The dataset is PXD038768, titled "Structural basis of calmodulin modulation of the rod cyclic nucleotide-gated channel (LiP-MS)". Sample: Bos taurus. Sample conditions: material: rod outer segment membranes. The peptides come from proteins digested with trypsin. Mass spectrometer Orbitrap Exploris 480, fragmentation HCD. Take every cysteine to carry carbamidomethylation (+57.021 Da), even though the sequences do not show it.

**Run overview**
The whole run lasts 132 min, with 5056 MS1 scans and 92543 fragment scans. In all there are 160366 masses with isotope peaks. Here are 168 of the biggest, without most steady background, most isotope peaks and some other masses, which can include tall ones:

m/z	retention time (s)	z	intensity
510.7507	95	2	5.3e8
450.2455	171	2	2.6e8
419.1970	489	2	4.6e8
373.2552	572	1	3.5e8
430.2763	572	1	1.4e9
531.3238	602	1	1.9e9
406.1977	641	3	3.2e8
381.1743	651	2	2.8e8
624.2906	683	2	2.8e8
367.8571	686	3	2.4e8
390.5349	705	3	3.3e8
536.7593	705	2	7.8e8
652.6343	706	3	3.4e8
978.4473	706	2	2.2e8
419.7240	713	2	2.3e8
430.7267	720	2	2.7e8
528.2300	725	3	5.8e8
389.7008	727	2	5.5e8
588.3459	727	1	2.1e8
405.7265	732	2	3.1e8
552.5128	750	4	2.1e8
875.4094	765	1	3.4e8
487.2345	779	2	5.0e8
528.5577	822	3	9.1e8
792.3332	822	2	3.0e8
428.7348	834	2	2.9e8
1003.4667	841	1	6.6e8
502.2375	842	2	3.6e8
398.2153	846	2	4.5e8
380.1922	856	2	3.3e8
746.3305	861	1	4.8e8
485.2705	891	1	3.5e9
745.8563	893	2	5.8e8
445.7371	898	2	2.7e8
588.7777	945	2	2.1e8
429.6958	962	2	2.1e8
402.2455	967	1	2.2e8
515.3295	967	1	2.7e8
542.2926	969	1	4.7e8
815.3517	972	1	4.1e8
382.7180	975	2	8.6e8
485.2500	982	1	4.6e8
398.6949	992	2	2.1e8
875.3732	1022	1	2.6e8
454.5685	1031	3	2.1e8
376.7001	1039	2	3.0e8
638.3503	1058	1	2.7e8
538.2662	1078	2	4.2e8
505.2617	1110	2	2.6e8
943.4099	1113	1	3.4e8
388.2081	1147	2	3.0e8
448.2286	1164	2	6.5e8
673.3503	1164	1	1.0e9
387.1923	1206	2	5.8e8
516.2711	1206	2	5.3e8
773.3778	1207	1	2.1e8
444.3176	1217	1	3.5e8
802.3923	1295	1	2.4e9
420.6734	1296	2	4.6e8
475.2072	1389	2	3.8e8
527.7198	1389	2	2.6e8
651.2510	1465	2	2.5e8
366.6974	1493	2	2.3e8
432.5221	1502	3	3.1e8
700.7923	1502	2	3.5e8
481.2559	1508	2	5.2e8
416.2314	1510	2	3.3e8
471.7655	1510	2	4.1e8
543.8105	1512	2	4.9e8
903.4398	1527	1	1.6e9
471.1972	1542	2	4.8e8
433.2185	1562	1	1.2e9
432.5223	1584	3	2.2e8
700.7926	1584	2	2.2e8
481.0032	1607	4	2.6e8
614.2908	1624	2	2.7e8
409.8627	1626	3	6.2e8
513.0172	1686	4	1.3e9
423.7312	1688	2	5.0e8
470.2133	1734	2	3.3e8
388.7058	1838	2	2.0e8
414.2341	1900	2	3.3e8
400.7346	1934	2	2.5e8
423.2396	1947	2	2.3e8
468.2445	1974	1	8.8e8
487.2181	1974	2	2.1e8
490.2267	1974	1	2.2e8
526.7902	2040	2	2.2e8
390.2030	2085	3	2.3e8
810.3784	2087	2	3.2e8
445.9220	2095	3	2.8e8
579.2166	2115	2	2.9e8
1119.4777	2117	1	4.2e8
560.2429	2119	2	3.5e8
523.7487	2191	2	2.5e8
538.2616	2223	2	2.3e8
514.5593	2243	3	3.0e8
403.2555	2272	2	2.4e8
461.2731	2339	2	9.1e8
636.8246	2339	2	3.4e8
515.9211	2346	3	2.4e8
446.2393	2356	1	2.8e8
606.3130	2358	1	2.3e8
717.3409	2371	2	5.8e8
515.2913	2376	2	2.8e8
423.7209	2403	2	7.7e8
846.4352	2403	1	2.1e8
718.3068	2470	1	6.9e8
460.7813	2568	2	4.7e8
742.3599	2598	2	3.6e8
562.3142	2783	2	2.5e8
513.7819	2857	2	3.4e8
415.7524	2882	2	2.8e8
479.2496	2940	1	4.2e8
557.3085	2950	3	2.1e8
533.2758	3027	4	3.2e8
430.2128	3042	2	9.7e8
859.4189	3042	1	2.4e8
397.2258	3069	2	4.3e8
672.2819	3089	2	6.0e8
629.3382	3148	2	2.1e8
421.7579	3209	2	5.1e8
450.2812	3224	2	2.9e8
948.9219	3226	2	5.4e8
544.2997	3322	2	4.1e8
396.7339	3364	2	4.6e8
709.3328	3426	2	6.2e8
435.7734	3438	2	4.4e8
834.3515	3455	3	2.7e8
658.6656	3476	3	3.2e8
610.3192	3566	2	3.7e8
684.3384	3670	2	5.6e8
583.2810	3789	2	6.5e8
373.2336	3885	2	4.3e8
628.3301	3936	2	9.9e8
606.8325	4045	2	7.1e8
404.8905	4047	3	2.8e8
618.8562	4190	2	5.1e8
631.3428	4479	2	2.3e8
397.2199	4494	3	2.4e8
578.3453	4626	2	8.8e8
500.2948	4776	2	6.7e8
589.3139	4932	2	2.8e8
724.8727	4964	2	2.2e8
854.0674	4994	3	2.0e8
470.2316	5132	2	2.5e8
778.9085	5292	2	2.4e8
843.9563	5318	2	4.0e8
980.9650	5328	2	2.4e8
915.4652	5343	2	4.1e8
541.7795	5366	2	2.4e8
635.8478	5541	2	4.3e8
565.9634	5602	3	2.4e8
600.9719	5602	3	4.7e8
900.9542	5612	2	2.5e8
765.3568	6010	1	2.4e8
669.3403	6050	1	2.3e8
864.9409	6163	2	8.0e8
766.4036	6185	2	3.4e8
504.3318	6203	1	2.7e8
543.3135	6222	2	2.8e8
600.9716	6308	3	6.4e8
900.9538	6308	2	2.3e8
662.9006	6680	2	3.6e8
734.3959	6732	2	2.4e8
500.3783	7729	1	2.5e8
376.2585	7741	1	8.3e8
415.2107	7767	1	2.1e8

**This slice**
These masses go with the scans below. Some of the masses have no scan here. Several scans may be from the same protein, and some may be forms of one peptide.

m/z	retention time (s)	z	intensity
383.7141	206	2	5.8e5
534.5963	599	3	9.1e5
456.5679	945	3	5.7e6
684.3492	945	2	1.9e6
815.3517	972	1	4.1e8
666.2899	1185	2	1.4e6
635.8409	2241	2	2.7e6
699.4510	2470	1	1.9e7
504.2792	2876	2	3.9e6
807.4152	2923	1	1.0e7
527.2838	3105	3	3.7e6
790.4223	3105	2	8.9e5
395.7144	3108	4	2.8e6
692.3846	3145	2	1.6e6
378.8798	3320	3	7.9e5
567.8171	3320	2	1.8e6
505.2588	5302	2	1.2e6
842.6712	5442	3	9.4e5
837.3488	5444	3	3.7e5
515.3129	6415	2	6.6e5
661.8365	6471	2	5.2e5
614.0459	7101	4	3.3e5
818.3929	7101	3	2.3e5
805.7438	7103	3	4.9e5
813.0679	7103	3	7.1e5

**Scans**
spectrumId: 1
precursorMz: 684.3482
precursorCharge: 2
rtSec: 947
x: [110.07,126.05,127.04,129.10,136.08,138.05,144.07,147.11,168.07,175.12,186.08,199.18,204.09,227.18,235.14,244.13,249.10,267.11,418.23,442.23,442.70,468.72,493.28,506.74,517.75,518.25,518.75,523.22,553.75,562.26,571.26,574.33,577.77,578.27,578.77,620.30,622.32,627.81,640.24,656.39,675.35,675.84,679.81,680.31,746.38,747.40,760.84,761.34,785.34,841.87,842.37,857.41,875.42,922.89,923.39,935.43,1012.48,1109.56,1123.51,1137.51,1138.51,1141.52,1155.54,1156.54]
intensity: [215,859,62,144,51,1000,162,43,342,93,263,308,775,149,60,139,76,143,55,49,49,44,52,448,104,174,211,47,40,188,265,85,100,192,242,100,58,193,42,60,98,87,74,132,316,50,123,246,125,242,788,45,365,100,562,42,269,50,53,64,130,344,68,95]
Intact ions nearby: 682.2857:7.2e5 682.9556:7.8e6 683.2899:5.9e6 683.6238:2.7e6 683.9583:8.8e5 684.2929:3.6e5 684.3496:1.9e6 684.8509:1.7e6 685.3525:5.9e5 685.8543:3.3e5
Proposed peptide: IIEHEGDRPSSK
ID confidence: 0.99
Lower-ranked matches: none close
Marked peaks:
imm. H	110.07
y(1)-H2O	129.10
y(1)	147.11
a(2)	199.18
b(2)	227.18
y(4)	418.23
b(4)	493.28
y(9)(2+)	506.74
y(10)-H2O(2+)	562.26
y(10)(2+)	571.26
y(5)	574.33
b(5)	622.32
y(11)(2+)	627.81
precursor-H2O(2+)	675.35
precursor-NH3(2+)	675.84
y(7)	746.38
y(8)-H2O	857.41
y(8)	875.42
y(9)	1012.48
y(10)-H2O	1123.51
y(10)	1141.52

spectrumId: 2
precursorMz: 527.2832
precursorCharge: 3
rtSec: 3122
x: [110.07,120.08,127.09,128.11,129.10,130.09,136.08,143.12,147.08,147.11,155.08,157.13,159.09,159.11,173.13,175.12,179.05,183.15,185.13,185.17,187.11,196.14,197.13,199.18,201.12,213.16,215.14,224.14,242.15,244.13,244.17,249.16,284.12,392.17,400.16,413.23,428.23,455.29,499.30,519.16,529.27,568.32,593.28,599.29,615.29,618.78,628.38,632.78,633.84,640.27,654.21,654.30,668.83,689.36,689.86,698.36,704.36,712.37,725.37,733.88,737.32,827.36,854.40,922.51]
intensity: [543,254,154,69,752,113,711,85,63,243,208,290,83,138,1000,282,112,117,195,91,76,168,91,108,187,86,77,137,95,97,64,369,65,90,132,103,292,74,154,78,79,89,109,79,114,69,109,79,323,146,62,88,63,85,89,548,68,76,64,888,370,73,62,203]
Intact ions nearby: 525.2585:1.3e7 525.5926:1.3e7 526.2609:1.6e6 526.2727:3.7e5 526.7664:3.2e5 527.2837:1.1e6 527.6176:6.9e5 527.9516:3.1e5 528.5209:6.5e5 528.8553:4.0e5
Proposed peptide: IAEMGRPILGEHTR
ID confidence: 0.99
Lower-ranked matches: none close
Marked peaks:
imm. H	110.07
a(2)	157.13
y(1)	175.12
b(2)	185.13
y(3)	413.23
y(10)(2+)	568.32
y(5)	599.29
y(11)(2+)	633.84
y(12)-H2O(2+)	689.36
y(12)-H2O(2+)+i	689.86
y(12)(2+)	698.36
y(6)	712.37
y(13)(2+)	733.88
y(8)	922.51

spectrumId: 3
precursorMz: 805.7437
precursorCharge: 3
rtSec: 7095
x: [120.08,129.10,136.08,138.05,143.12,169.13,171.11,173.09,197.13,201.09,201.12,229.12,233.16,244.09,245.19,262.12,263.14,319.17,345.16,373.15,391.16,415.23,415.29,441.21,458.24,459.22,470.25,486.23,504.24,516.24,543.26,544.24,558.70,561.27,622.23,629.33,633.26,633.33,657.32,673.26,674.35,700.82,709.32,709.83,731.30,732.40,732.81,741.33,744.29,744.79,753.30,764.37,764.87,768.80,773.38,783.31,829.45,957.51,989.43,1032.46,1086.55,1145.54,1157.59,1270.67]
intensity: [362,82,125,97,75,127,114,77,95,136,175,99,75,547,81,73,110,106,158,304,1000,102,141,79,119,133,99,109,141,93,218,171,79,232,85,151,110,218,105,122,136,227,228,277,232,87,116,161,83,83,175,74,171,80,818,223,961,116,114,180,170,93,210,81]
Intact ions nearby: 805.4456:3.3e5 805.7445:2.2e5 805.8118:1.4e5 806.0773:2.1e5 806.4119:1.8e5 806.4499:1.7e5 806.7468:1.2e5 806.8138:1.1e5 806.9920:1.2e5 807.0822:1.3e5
Proposed peptide: EVNENFAIDLIAEQPVSQVGSR
ID confidence: 0.90
Lower-ranked matches: none close
Marked peaks:
imm. F	120.08
a(2)	201.12
b(2)	229.12
y(3)	319.17
internal ENF-H2O	373.15
internal ENF	391.16
y(8)(2+)	415.23
y(9)-H2O(2+)	470.25
y(6)	633.33
y(7)	732.40
y(8)	829.45
y(9)	957.51
b(9)	1032.46
y(10)	1086.55
b(10)	1145.54
y(11)	1157.59
y(12)	1270.67

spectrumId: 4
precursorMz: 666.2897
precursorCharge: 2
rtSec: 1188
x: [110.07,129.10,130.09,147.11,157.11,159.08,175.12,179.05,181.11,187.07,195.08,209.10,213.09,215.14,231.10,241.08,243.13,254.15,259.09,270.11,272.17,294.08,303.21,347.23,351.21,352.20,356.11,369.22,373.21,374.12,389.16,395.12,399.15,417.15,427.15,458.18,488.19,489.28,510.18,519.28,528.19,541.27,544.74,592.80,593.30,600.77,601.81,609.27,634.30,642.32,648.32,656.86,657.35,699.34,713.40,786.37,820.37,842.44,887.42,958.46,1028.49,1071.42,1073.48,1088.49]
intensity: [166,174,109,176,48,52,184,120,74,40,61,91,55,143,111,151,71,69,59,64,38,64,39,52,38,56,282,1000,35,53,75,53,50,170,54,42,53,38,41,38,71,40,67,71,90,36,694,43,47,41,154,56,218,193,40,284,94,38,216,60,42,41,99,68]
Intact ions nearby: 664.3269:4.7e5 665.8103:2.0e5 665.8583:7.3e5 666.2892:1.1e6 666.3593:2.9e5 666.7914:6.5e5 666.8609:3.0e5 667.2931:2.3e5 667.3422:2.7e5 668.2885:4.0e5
Proposed peptide: EEDATSGTGDPPR
ID confidence: 0.99
Lower-ranked matches: none close
Marked peaks:
y(1)-H2O	157.11
internal GT	159.08
y(1)	175.12
internal DA	187.07
internal DP	213.09
a(2)	231.10
b(2)-H2O	241.08
b(2)	259.09
internal GDP	270.11
y(2)	272.17
y(3)-H2O	351.21
y(3)-NH3	352.20
b(3)-H2O	356.11
y(3)	369.22
b(3)	374.12
b(4)-H2O	427.15
b(5)-H2O	528.19
y(5)	541.27
y(6)	642.32
y(7)	699.34
y(8)	786.37
y(9)	887.42
y(10)	958.46
y(11)	1073.48

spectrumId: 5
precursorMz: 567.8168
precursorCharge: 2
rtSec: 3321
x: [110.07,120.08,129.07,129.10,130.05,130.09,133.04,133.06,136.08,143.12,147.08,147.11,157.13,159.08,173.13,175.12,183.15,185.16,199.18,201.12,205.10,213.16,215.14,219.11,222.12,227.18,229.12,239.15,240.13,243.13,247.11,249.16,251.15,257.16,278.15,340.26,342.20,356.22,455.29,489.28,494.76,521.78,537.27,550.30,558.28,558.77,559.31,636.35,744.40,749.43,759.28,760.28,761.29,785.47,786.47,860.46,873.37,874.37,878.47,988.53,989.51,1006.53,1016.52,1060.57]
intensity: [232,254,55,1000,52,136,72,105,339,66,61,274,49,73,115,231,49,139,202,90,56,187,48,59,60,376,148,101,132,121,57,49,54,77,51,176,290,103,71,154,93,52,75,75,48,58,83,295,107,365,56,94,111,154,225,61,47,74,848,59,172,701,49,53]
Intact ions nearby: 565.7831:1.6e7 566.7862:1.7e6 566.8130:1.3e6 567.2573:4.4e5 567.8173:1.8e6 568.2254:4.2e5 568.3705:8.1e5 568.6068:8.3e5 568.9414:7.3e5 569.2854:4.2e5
Proposed peptide: KQELFSNLR
ID confidence: 0.99
Lower-ranked matches: none close
Marked peaks:
imm. F	120.08
y(1)	175.12
b(2)-H2O	239.15
b(2)-NH3	240.13
b(2)	257.16
y(4)	489.28
y(8)-H2O(2+)	494.76
precursor-NH3(2+)	559.31
y(5)	636.35
y(6)	749.43
y(7)-H2O	860.46
y(7)	878.47
y(8)-H2O	988.53
y(8)-NH3	989.51
y(8)	1006.53

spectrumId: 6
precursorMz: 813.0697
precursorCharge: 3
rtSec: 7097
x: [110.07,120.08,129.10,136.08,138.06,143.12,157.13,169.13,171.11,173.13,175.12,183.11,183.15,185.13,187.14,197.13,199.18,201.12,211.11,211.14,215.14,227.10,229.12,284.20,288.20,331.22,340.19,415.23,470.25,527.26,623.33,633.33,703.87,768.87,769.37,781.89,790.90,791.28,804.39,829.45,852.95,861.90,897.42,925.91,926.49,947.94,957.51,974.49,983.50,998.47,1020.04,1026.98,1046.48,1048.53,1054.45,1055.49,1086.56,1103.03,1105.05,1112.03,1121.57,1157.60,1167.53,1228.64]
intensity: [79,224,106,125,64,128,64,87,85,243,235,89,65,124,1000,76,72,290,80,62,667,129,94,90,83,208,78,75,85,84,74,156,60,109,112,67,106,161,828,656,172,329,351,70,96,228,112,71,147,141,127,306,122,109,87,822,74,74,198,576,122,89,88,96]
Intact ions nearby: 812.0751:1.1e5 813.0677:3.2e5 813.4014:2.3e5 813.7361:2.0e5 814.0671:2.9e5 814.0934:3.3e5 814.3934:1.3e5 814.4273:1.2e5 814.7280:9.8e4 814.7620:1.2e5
Compared with scan 3, this peptide measures about 21.98 Da heavier. The peaks in common include scan 3's b(2), y(6), y(8), y(8)(2+), y(9), y(10) and y(11). Moved by the same mass: that scan's b(9) to 1054.45, b(10) to 1167.53.
Proposed peptide: EVNENFAIDLIAEQPVSQVGSR with a sodium ion in place of a proton (+21.982 Da); the site is not settled
ID confidence: 0.90
Lower-ranked matches: none close
Marked peaks:
imm. F	120.08
y(1)	175.12
a(2)	201.12
b(2)-H2O	211.11
b(2)	229.12
y(8)(2+)	415.23
y(9)-H2O(2+)	470.25
y(6)	633.33
y(8)	829.45
y(16)(2+)	852.95
y(17)(2+)	926.49
y(9)	957.51
y(18)-H2O(2+)	974.49
y(18)(2+)	983.50
b(9)	1054.45
y(10)	1086.56
y(20)(2+)	1105.05
y(11)	1157.60
b(10)	1167.53

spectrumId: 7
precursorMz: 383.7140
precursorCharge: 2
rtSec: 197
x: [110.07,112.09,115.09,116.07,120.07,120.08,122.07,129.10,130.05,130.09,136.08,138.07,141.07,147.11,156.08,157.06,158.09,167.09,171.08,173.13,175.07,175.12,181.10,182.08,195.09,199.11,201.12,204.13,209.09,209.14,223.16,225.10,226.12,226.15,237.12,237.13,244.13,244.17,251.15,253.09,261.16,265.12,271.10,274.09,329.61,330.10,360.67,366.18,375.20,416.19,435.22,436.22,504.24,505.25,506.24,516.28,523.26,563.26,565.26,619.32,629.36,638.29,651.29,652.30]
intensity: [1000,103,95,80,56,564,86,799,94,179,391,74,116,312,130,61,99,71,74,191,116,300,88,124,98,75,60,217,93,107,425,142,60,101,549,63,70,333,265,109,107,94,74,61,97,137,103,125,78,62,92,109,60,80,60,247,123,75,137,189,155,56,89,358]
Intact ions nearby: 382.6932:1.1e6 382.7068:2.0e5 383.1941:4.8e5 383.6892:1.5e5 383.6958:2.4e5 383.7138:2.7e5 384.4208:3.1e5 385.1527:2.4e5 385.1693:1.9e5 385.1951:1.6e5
Proposed peptide: not identified

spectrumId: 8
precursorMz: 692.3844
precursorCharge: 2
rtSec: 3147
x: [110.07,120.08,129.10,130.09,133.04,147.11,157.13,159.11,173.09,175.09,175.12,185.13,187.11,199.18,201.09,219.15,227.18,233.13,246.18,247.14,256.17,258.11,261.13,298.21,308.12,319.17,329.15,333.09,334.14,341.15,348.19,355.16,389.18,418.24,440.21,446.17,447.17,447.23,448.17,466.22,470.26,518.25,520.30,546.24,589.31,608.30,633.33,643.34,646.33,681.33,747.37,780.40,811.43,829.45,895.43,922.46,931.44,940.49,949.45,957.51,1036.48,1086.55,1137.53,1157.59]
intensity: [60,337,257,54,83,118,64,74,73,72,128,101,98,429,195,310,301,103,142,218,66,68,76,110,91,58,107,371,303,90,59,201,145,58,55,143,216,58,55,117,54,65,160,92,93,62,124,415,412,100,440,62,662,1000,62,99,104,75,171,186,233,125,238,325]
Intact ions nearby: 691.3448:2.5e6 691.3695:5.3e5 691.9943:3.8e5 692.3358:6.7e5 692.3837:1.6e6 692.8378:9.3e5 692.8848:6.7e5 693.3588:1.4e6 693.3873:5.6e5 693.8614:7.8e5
Relative to scan 3, the neutral mass is about 1031.46 Da lighter. Shared peaks include scan 3's y(3), y(6), y(8), y(9), y(10) and y(11).
Proposed peptide: LIAEQPVSQVGSR
ID confidence: 0.99
Lower-ranked matches: none close
Marked peaks:
y(1)	175.12
a(2)	199.18
b(2)	227.18
b(3)	298.21
y(3)	319.17
internal AEQ	329.15
internal EQP	355.16
y(4)	418.24
y(9)-H2O(2+)	470.26
y(6)	633.33
y(8)	829.45
y(9)-NH3	940.49
y(9)	957.51
y(10)	1086.55
y(11)	1157.59

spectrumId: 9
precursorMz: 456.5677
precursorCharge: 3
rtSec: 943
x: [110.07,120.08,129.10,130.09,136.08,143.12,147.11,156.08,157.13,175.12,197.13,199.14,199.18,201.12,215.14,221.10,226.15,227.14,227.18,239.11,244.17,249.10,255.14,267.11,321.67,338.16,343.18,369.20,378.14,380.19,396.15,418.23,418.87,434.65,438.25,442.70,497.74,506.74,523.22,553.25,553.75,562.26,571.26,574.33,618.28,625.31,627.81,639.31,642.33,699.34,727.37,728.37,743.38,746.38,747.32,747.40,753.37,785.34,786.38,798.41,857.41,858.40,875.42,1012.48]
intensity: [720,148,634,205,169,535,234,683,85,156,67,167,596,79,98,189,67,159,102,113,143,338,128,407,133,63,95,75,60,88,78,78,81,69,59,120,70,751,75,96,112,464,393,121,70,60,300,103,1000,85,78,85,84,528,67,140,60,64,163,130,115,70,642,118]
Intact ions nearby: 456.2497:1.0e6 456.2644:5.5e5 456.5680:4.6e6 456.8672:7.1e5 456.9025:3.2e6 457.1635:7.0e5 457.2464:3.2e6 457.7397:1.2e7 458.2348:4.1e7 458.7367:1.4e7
The same neutral mass as scan 1, at another charge and at about the same time. The peaks in common include scan 1's y(4), y(5), y(7), y(8), y(9), y(9)(2+), y(10)(2+) and y(11)(2+).
Proposed peptide: IIEHEGDRPSSK
ID confidence: 0.99
Lower-ranked matches: none close
Marked peaks:
imm. H	110.07
y(1)-H2O	129.10
y(1)-NH3	130.09
y(1)	147.11
a(2)	199.18
b(2)	227.18
internal EH-CO	239.11
internal EH-H2O	249.10
internal EH	267.11
y(9)(3+)	338.16
internal EHE-H2O	378.14
internal IEH	380.19
internal EHE	396.15
y(4)	418.23
y(11)(3+)	418.87
y(9)-H2O(2+)	497.74
y(9)(2+)	506.74
y(10)-H2O(2+)	562.26
y(10)(2+)	571.26
y(5)	574.33
y(11)(2+)	627.81
y(7)-H2O	728.37
y(7)	746.38
y(8)-H2O	857.41
y(8)	875.42
y(9)	1012.48

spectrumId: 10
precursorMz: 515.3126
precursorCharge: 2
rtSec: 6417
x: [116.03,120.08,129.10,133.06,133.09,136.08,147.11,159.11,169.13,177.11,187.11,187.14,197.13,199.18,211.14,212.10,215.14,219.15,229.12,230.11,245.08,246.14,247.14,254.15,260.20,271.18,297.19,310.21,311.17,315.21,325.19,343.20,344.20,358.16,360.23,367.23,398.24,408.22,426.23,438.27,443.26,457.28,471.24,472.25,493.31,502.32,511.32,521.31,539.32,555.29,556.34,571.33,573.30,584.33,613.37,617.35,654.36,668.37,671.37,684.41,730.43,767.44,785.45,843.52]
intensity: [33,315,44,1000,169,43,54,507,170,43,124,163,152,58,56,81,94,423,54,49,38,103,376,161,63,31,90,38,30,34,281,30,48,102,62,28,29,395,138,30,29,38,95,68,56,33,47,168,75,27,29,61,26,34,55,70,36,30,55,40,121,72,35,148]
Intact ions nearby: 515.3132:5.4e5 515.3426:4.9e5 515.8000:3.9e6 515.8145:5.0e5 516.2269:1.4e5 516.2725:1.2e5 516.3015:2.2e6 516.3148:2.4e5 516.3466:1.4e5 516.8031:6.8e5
Proposed peptide: SVLLDEILK
ID confidence: 0.99
Lower-ranked matches: none close
Marked peaks:
y(1)-H2O	129.10
y(1)	147.11
a(2)	159.11
b(2)	187.11
y(2)	260.20
y(4)	502.32
y(5)	617.35
y(6)	730.43
y(7)	843.52

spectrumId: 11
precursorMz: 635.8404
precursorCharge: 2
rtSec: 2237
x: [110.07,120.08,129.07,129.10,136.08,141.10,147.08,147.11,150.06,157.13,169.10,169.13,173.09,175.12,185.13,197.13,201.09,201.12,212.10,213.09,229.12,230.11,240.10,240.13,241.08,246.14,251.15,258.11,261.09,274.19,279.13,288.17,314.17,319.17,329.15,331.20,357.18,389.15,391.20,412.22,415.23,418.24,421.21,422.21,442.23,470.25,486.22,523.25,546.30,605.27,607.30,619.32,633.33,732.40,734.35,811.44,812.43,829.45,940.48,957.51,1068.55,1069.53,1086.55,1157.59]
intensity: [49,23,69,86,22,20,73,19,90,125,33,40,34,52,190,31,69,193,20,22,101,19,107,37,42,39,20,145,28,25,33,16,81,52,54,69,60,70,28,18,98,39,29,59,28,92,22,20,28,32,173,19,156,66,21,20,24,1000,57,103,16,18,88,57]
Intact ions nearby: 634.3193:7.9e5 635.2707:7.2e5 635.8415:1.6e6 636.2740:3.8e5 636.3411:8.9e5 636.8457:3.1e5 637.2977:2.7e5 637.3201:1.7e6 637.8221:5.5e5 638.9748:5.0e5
Relative to scan 8, this peptide measures about 113.09 Da lighter. Recurring here: that scan's y(1), y(3), y(4), y(6), y(8), y(9), y(10) and y(11). Moved by the same mass: scan 8's b(3) to 185.13 (b(2) here).
Proposed peptide: IAEQPVSQVGSR
ID confidence: 0.99
Lower-ranked matches: none close
Marked peaks:
a(2)	157.13
internal PV-CO	169.13
internal AE-CO	173.09
y(1)	175.12
b(2)	185.13
internal PV	197.13
internal AE	201.09
internal EQ-CO	230.11
internal EQ-H2O	240.10
internal EQ	258.11
b(3)	314.17
y(3)	319.17
internal AEQ	329.15
internal QPVS	412.22
y(8)(2+)	415.23
y(4)	418.24
b(4)	442.23
y(9)-H2O(2+)	470.25
y(5)	546.30
y(6)	633.33
y(7)	732.40
y(8)-H2O	811.44
y(8)-NH3	812.43
y(8)	829.45
y(9)-NH3	940.48
y(9)	957.51
y(10)-H2O	1068.55
y(10)-NH3	1069.53
y(10)	1086.55
y(11)	1157.59

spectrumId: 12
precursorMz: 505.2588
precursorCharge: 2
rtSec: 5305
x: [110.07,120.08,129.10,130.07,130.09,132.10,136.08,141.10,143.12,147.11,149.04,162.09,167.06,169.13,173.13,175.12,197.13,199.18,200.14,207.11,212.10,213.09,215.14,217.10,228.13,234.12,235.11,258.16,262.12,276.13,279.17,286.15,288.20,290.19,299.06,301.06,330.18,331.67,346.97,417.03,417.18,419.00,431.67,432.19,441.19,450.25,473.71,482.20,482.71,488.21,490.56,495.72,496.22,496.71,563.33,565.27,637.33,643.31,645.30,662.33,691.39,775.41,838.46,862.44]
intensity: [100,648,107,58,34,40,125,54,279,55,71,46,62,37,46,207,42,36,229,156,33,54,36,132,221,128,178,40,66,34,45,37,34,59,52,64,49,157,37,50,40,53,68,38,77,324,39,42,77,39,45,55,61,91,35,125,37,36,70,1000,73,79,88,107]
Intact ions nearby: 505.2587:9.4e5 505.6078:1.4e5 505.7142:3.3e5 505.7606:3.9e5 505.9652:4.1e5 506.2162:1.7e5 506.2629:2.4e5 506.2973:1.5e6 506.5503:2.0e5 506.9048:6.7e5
Proposed peptide: FSIPDFQR
ID confidence: 0.99
Lower-ranked matches: none close
Marked peaks:
imm. F	120.08
y(1)	175.12
a(2)	207.11
internal PD	213.09
b(2)-H2O	217.10
b(2)	235.11
internal FQ	276.13
y(2)-NH3	286.15
b(3)-H2O	330.18
y(5)(2+)	331.67
y(3)	450.25
internal PDFQ	488.21
y(4)	565.27
y(5)-NH3	645.30
y(5)	662.33
y(6)	775.41
y(7)	862.44

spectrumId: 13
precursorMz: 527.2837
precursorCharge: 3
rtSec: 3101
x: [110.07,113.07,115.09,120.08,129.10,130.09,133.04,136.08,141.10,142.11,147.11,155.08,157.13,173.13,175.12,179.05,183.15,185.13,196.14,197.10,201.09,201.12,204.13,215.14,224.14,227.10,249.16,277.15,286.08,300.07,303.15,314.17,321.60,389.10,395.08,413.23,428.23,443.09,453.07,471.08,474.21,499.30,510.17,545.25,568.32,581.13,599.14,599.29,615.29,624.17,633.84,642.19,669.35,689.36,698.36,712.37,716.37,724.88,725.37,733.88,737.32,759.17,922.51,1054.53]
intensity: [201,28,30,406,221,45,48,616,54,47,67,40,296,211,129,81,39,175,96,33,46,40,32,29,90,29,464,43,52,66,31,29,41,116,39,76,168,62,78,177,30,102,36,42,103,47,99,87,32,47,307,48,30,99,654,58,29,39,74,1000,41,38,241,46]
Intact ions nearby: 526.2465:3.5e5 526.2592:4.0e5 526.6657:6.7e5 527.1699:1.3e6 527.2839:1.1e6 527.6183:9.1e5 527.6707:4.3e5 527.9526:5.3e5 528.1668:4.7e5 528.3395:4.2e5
The same precursor as scan 2 and at about the same time. The peaks in common include that scan's y(3), y(5), y(6), y(8), y(10)(2+), y(11)(2+), y(12)(2+) and y(13)(2+).
Proposed peptide: IAEMGRPILGEHTR
ID confidence: 0.99
Lower-ranked matches: none close
Marked peaks:
imm. H	110.07
a(2)	157.13
y(1)	175.12
b(2)	185.13
internal AE	201.09
b(3)	314.17
y(3)	413.23
internal EMGR	474.21
y(10)(2+)	568.32
y(5)	599.29
y(11)(2+)	633.84
y(12)-H2O(2+)	689.36
y(12)(2+)	698.36
y(6)	712.37
y(13)-H2O(2+)	724.88
y(13)-NH3(2+)	725.37
y(13)(2+)	733.88
y(8)	922.51

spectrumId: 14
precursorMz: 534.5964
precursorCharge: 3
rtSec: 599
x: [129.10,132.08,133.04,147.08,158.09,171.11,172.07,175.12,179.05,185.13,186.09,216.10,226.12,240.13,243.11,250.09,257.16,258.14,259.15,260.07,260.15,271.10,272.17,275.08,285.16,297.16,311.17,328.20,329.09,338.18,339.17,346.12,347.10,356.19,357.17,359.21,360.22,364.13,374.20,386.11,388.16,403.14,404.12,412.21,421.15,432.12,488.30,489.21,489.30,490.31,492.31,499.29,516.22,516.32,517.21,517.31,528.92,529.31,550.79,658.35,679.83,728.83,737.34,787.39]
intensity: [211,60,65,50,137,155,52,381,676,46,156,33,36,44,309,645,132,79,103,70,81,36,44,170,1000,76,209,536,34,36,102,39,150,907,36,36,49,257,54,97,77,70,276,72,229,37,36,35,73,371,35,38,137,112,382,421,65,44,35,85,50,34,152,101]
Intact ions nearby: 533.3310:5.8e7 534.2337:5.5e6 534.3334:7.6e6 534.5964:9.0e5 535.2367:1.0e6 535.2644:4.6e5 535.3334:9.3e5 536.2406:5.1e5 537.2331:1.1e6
Proposed peptide: KDEEGQKEEEKPR
ID confidence: 0.90
Lower-ranked matches: none close
Marked peaks:
y(1)-NH3	158.09
y(1)	175.12
b(2)-H2O	226.12
y(2)	272.17
precursor-NH3(3+)	528.92
y(4)	529.31
y(9)(2+)	550.79
y(5)	658.35
y(11)(2+)	679.83
y(12)-NH3(2+)	728.83
y(12)(2+)	737.34
y(6)	787.39

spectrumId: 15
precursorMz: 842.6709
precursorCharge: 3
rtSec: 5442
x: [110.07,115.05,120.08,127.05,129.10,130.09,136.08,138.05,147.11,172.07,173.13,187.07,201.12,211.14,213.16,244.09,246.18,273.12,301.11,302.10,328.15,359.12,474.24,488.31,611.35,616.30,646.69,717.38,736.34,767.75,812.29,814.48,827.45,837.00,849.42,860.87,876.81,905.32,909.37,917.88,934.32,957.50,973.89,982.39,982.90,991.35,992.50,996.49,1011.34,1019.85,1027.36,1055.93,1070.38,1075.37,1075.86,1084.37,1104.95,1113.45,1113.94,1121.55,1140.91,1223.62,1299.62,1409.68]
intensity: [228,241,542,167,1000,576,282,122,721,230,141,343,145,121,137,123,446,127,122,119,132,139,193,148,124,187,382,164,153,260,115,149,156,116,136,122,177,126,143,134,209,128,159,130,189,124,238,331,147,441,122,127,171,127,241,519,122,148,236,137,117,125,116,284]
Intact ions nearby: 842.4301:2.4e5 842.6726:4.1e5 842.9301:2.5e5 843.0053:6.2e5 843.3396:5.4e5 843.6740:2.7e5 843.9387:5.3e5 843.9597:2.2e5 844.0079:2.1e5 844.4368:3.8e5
Proposed peptide: GGGEDFEDTCGELEFQNDEIVK and a potassium ion in place of a proton (+37.956 Da), position not fixed by the fragments
ID confidence: 0.90
Lower-ranked matches: none close
Marked peaks:
b(2)	115.05
imm. F	120.08
y(1)-H2O	129.10
y(1)-NH3	130.09
y(1)	147.11
b(3)	172.07
internal GGE	244.09
y(2)	246.18
a(4)	273.12
b(4)	301.11
internal GED	302.10
internal NDE	359.12
y(4)	488.31
y(6)	717.38
precursor-NH3(3+)	837.00
y(15)-NH3(2+)	909.37
y(15)(2+)	917.88
y(16)-NH3(2+)	973.89
y(8)	992.50
y(17)(2+)	1055.93
y(18)-NH3(2+)	1104.95
y(18)(2+)	1113.45
y(18)(2+)+i	1113.94
y(9)	1121.55

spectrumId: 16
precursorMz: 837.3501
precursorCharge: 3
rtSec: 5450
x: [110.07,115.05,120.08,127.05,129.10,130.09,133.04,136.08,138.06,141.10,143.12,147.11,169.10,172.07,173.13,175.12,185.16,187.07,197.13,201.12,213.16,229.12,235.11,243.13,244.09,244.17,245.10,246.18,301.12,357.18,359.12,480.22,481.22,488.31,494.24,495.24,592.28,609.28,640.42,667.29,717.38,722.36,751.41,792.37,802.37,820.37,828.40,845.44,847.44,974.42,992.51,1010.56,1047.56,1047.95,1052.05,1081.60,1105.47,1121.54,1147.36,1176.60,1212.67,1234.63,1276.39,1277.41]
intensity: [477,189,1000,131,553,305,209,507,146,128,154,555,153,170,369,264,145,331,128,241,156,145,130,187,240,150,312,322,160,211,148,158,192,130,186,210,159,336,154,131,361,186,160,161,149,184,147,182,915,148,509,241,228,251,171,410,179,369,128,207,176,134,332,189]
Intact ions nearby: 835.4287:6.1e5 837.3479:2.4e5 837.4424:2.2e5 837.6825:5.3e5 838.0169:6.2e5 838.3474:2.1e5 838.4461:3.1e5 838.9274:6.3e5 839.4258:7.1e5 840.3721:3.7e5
Against scan 15, the neutral mass is about 15.96 Da lighter. The peaks in common include scan 15's b(3), b(4), y(1), y(2), y(4), y(6), y(8) and y(9). Moved by the same mass, divided by the ion's charge: scan 15's y(17)(2+) to 1047.95, y(18)(2+) to 1105.47.
Proposed peptide: GGGEDFEDTCGELEFQNDEIVK with a sodium ion in place of a proton (+21.982 Da); the site is not settled
ID confidence: 0.90
Lower-ranked matches: none close
Marked peaks:
b(2)	115.05
imm. F	120.08
y(1)-H2O	129.10
y(1)-NH3	130.09
imm. C(cam)	133.04
y(1)	147.11
b(3)	172.07
internal GGE	244.09
y(2)	246.18
b(4)	301.12
internal NDE	359.12
y(4)	488.31
y(6)	717.38
y(7)-NH3	828.40
y(7)	845.44
y(16)(2+)	974.42
y(8)	992.51
y(17)(2+)	1047.95
y(18)(2+)	1105.47
y(9)	1121.54
b(11)	1147.36
y(10)	1234.63
b(12)	1276.39

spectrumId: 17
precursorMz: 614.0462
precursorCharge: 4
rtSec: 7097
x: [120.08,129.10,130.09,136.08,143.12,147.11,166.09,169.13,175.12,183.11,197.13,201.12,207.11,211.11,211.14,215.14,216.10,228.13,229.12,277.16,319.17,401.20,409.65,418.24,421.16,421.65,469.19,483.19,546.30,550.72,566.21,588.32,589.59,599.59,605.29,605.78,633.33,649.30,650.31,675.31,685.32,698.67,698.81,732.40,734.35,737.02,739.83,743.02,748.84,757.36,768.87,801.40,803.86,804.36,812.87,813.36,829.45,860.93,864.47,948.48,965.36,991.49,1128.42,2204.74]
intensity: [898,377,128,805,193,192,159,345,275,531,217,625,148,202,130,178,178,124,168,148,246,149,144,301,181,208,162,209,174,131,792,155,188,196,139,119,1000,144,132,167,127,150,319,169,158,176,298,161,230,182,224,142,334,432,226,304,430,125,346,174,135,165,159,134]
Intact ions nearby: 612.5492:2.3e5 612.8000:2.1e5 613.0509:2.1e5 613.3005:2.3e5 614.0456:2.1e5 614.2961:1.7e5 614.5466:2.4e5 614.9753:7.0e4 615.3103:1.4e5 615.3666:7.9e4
Against scan 3, the neutral mass is about 37.95 Da heavier. Shared peaks include scan 3's b(2), y(3), y(6), y(7) and y(8).
Proposed peptide: EVNENFAIDLIAEQPVSQVGSR and a calcium ion in place of two protons (+37.947 Da), position not fixed by the fragments
ID confidence: 0.90
Lower-ranked matches: none close
Marked peaks:
imm. F	120.08
y(1)	175.12
a(2)	201.12
b(2)-H2O	211.11
b(2)	229.12
y(3)	319.17
y(4)	418.24
y(5)	546.30
y(6)	633.33
y(7)	732.40
y(14)(2+)	768.87
b(7)	804.36
y(8)	829.45
y(16)(2+)	860.93
y(18)(2+)	991.49

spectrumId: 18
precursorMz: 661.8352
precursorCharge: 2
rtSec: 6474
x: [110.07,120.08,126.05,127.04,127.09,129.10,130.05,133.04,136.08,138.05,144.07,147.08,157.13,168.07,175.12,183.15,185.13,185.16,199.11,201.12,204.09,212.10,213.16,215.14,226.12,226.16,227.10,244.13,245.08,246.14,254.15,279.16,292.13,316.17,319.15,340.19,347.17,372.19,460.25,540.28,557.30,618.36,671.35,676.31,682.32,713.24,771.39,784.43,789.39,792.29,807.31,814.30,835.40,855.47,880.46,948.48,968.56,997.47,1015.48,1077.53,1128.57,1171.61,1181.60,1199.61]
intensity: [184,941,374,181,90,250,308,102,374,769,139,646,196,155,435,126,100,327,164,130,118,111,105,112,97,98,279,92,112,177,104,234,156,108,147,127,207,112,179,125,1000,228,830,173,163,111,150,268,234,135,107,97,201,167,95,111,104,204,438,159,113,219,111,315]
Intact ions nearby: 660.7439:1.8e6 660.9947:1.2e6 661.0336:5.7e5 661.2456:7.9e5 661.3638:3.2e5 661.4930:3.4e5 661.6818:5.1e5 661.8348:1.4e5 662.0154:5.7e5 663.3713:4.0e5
Proposed peptide: KDEFPFALEVQ
ID confidence: 0.99
Lower-ranked matches: none close
Marked peaks:
imm. F	120.08
y(1)-NH3	130.05
y(1)	147.08
b(2)-H2O	226.12
b(2)-NH3	227.10
b(2)	244.13
y(2)	246.14
internal PFA	316.17
b(7)	835.40
b(8)	948.48
b(9)	1077.53

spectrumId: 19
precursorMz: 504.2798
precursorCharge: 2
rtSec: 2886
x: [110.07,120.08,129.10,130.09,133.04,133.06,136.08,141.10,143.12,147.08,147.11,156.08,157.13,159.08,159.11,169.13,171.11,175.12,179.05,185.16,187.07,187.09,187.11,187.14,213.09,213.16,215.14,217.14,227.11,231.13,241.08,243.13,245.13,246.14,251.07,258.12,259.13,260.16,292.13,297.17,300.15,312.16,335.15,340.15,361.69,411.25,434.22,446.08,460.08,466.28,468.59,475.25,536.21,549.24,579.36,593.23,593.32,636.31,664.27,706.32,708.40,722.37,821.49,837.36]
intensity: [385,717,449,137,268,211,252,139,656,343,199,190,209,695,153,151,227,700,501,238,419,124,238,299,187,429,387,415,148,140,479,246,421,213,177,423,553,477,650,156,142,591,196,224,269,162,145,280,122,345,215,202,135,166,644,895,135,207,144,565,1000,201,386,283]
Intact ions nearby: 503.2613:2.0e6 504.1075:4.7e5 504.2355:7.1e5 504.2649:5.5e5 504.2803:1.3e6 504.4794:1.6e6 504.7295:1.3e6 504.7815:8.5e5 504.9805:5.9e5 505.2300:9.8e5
Proposed peptide: DALEIYKR
ID confidence: 0.70
Lower-ranked matches: none close
Marked peaks:
imm. Y	136.08
a(2)	159.08
y(1)	175.12
b(2)	187.07
b(3)	300.15
y(6)(2+)	411.25
y(3)	466.28
y(4)	579.36
y(5)	708.40
y(6)	821.49

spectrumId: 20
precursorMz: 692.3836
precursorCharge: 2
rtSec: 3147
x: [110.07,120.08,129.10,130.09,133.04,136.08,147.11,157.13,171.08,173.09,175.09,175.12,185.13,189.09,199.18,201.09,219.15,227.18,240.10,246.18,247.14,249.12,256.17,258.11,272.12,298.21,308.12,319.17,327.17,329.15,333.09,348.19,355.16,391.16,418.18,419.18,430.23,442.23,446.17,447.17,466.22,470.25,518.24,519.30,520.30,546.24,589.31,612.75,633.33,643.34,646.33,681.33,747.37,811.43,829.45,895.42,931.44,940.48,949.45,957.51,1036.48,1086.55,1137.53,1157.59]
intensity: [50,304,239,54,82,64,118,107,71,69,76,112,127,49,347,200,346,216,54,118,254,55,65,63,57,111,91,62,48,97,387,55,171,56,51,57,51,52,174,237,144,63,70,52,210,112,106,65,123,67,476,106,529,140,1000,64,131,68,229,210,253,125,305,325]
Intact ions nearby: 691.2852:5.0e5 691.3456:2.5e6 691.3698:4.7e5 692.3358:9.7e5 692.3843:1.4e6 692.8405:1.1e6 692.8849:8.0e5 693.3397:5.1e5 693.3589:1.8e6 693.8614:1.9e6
The same precursor as scan 8 and at about the same time. Recurring here: that scan's b(3), y(1), y(3), y(6), y(8), y(9), y(10) and y(11).
Proposed peptide: LIAEQPVSQVGSR
ID confidence: 0.99
Lower-ranked matches: none close
Marked peaks:
y(1)	175.12
a(2)	199.18
b(2)	227.18
b(3)	298.21
y(3)	319.17
internal AEQ	329.15
internal EQP	355.16
internal IAEQ	442.23
y(9)-H2O(2+)	470.25
y(6)	633.33
y(8)	829.45
y(9)-NH3	940.48
y(9)	957.51
y(10)	1086.55
y(11)	1157.59

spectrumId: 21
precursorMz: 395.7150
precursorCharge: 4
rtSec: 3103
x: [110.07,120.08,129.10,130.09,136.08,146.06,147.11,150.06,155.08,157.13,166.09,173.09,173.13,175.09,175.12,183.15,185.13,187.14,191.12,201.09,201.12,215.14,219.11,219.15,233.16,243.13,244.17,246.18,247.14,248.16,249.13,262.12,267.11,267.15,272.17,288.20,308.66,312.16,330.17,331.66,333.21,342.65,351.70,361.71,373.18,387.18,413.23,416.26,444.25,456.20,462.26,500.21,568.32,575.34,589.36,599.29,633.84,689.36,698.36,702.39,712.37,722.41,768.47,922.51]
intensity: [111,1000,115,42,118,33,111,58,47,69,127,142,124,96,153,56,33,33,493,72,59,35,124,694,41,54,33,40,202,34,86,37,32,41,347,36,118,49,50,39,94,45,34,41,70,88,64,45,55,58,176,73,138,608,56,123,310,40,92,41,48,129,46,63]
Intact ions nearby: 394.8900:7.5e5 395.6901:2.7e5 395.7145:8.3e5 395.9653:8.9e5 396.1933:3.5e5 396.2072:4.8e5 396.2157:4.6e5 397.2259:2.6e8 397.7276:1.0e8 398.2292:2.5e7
The same neutral mass as scan 13, in a different charge state and at about the same time. The peaks in common include scan 13's y(1), y(3), y(5), y(6), y(8), y(10)(2+), y(11)(2+) and y(12)(2+).
Proposed peptide: IAEMGRPILGEHTR
ID confidence: 0.99
Lower-ranked matches: none close
Marked peaks:
imm. H	110.07
a(2)	157.13
y(1)	175.12
b(2)	185.13
y(3)	413.23
y(10)(2+)	568.32
y(5)	599.29
y(11)(2+)	633.84
y(12)-H2O(2+)	689.36
y(12)(2+)	698.36
y(6)	712.37
y(8)	922.51

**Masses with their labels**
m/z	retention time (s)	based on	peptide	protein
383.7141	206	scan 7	unknown	-
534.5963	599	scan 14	KDEEGQKEEEKPR	PSIP1
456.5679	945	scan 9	IIEHEGDRPSSK	SLC8A1
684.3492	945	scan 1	IIEHEGDRPSSK	SLC8A1
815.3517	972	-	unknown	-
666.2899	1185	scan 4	EEDATSGTGDPPR	USP5
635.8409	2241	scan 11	IAEQPVSQVGSR	NDUFS6
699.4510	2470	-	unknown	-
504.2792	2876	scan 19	DALEIYKR (uncertain)	-
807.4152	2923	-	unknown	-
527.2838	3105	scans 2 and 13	IAEMGRPILGEHTR	SLC8A1
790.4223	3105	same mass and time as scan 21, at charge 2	IAEMGRPILGEHTR	SLC8A1
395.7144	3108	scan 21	IAEMGRPILGEHTR	SLC8A1
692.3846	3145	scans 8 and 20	LIAEQPVSQVGSR	NDUFS6
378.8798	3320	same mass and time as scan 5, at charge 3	KQELFSNLR	Methyltransferase type 11 domain-containing protein (F1N7H2)
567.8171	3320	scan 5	KQELFSNLR	Methyltransferase type 11 domain-containing protein (F1N7H2)
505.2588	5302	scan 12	FSIPDFQR	USP5
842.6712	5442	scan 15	GGGEDFEDTCGELEFQNDEIVK and a potassium ion in place of a proton (+37.956 Da), position not fixed by the fragments	SLC8A1
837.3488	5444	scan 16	GGGEDFEDTCGELEFQNDEIVK and a sodium ion in place of a proton (+21.982 Da), position not fixed by the fragments	SLC8A1
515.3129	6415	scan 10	SVLLDEILK	WDR35
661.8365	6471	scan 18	KDEFPFALEVQ	A2M
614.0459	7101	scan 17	EVNENFAIDLIAEQPVSQVGSR plus a calcium ion in place of two protons (+37.947 Da), site not determined	NDUFS6
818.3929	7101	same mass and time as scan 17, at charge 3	EVNENFAIDLIAEQPVSQVGSR with a calcium ion in place of two protons (+37.947 Da) (unlocalised)	NDUFS6
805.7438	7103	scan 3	EVNENFAIDLIAEQPVSQVGSR	NDUFS6
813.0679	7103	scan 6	EVNENFAIDLIAEQPVSQVGSR with a sodium ion in place of a proton (+21.982 Da) (unlocalised)	NDUFS6

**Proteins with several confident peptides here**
- Scans 1, 2, 9, 13, 15, 16 and 21: 3 peptides of Sodium/calcium exchanger 1 (SLC8A1, P48765). These scans cover residues 272-283, 580-601 and 695-708 of its 970 residues.
- Scans 3, 6, 8, 11, 17 and 20: 3 peptides of NADH dehydrogenase [ubiquinone] iron-sulfur protein 6, mitochondrial (NDUFS6, P23934). These scans cover residues 62-83 of its 124 residues.
- Scans 4 and 12: 2 peptides of Ubiquitin carboxyl-terminal hydrolase (USP5, F1N3P2). These scans cover residues 81-93 and 345-352 of its 858 residues.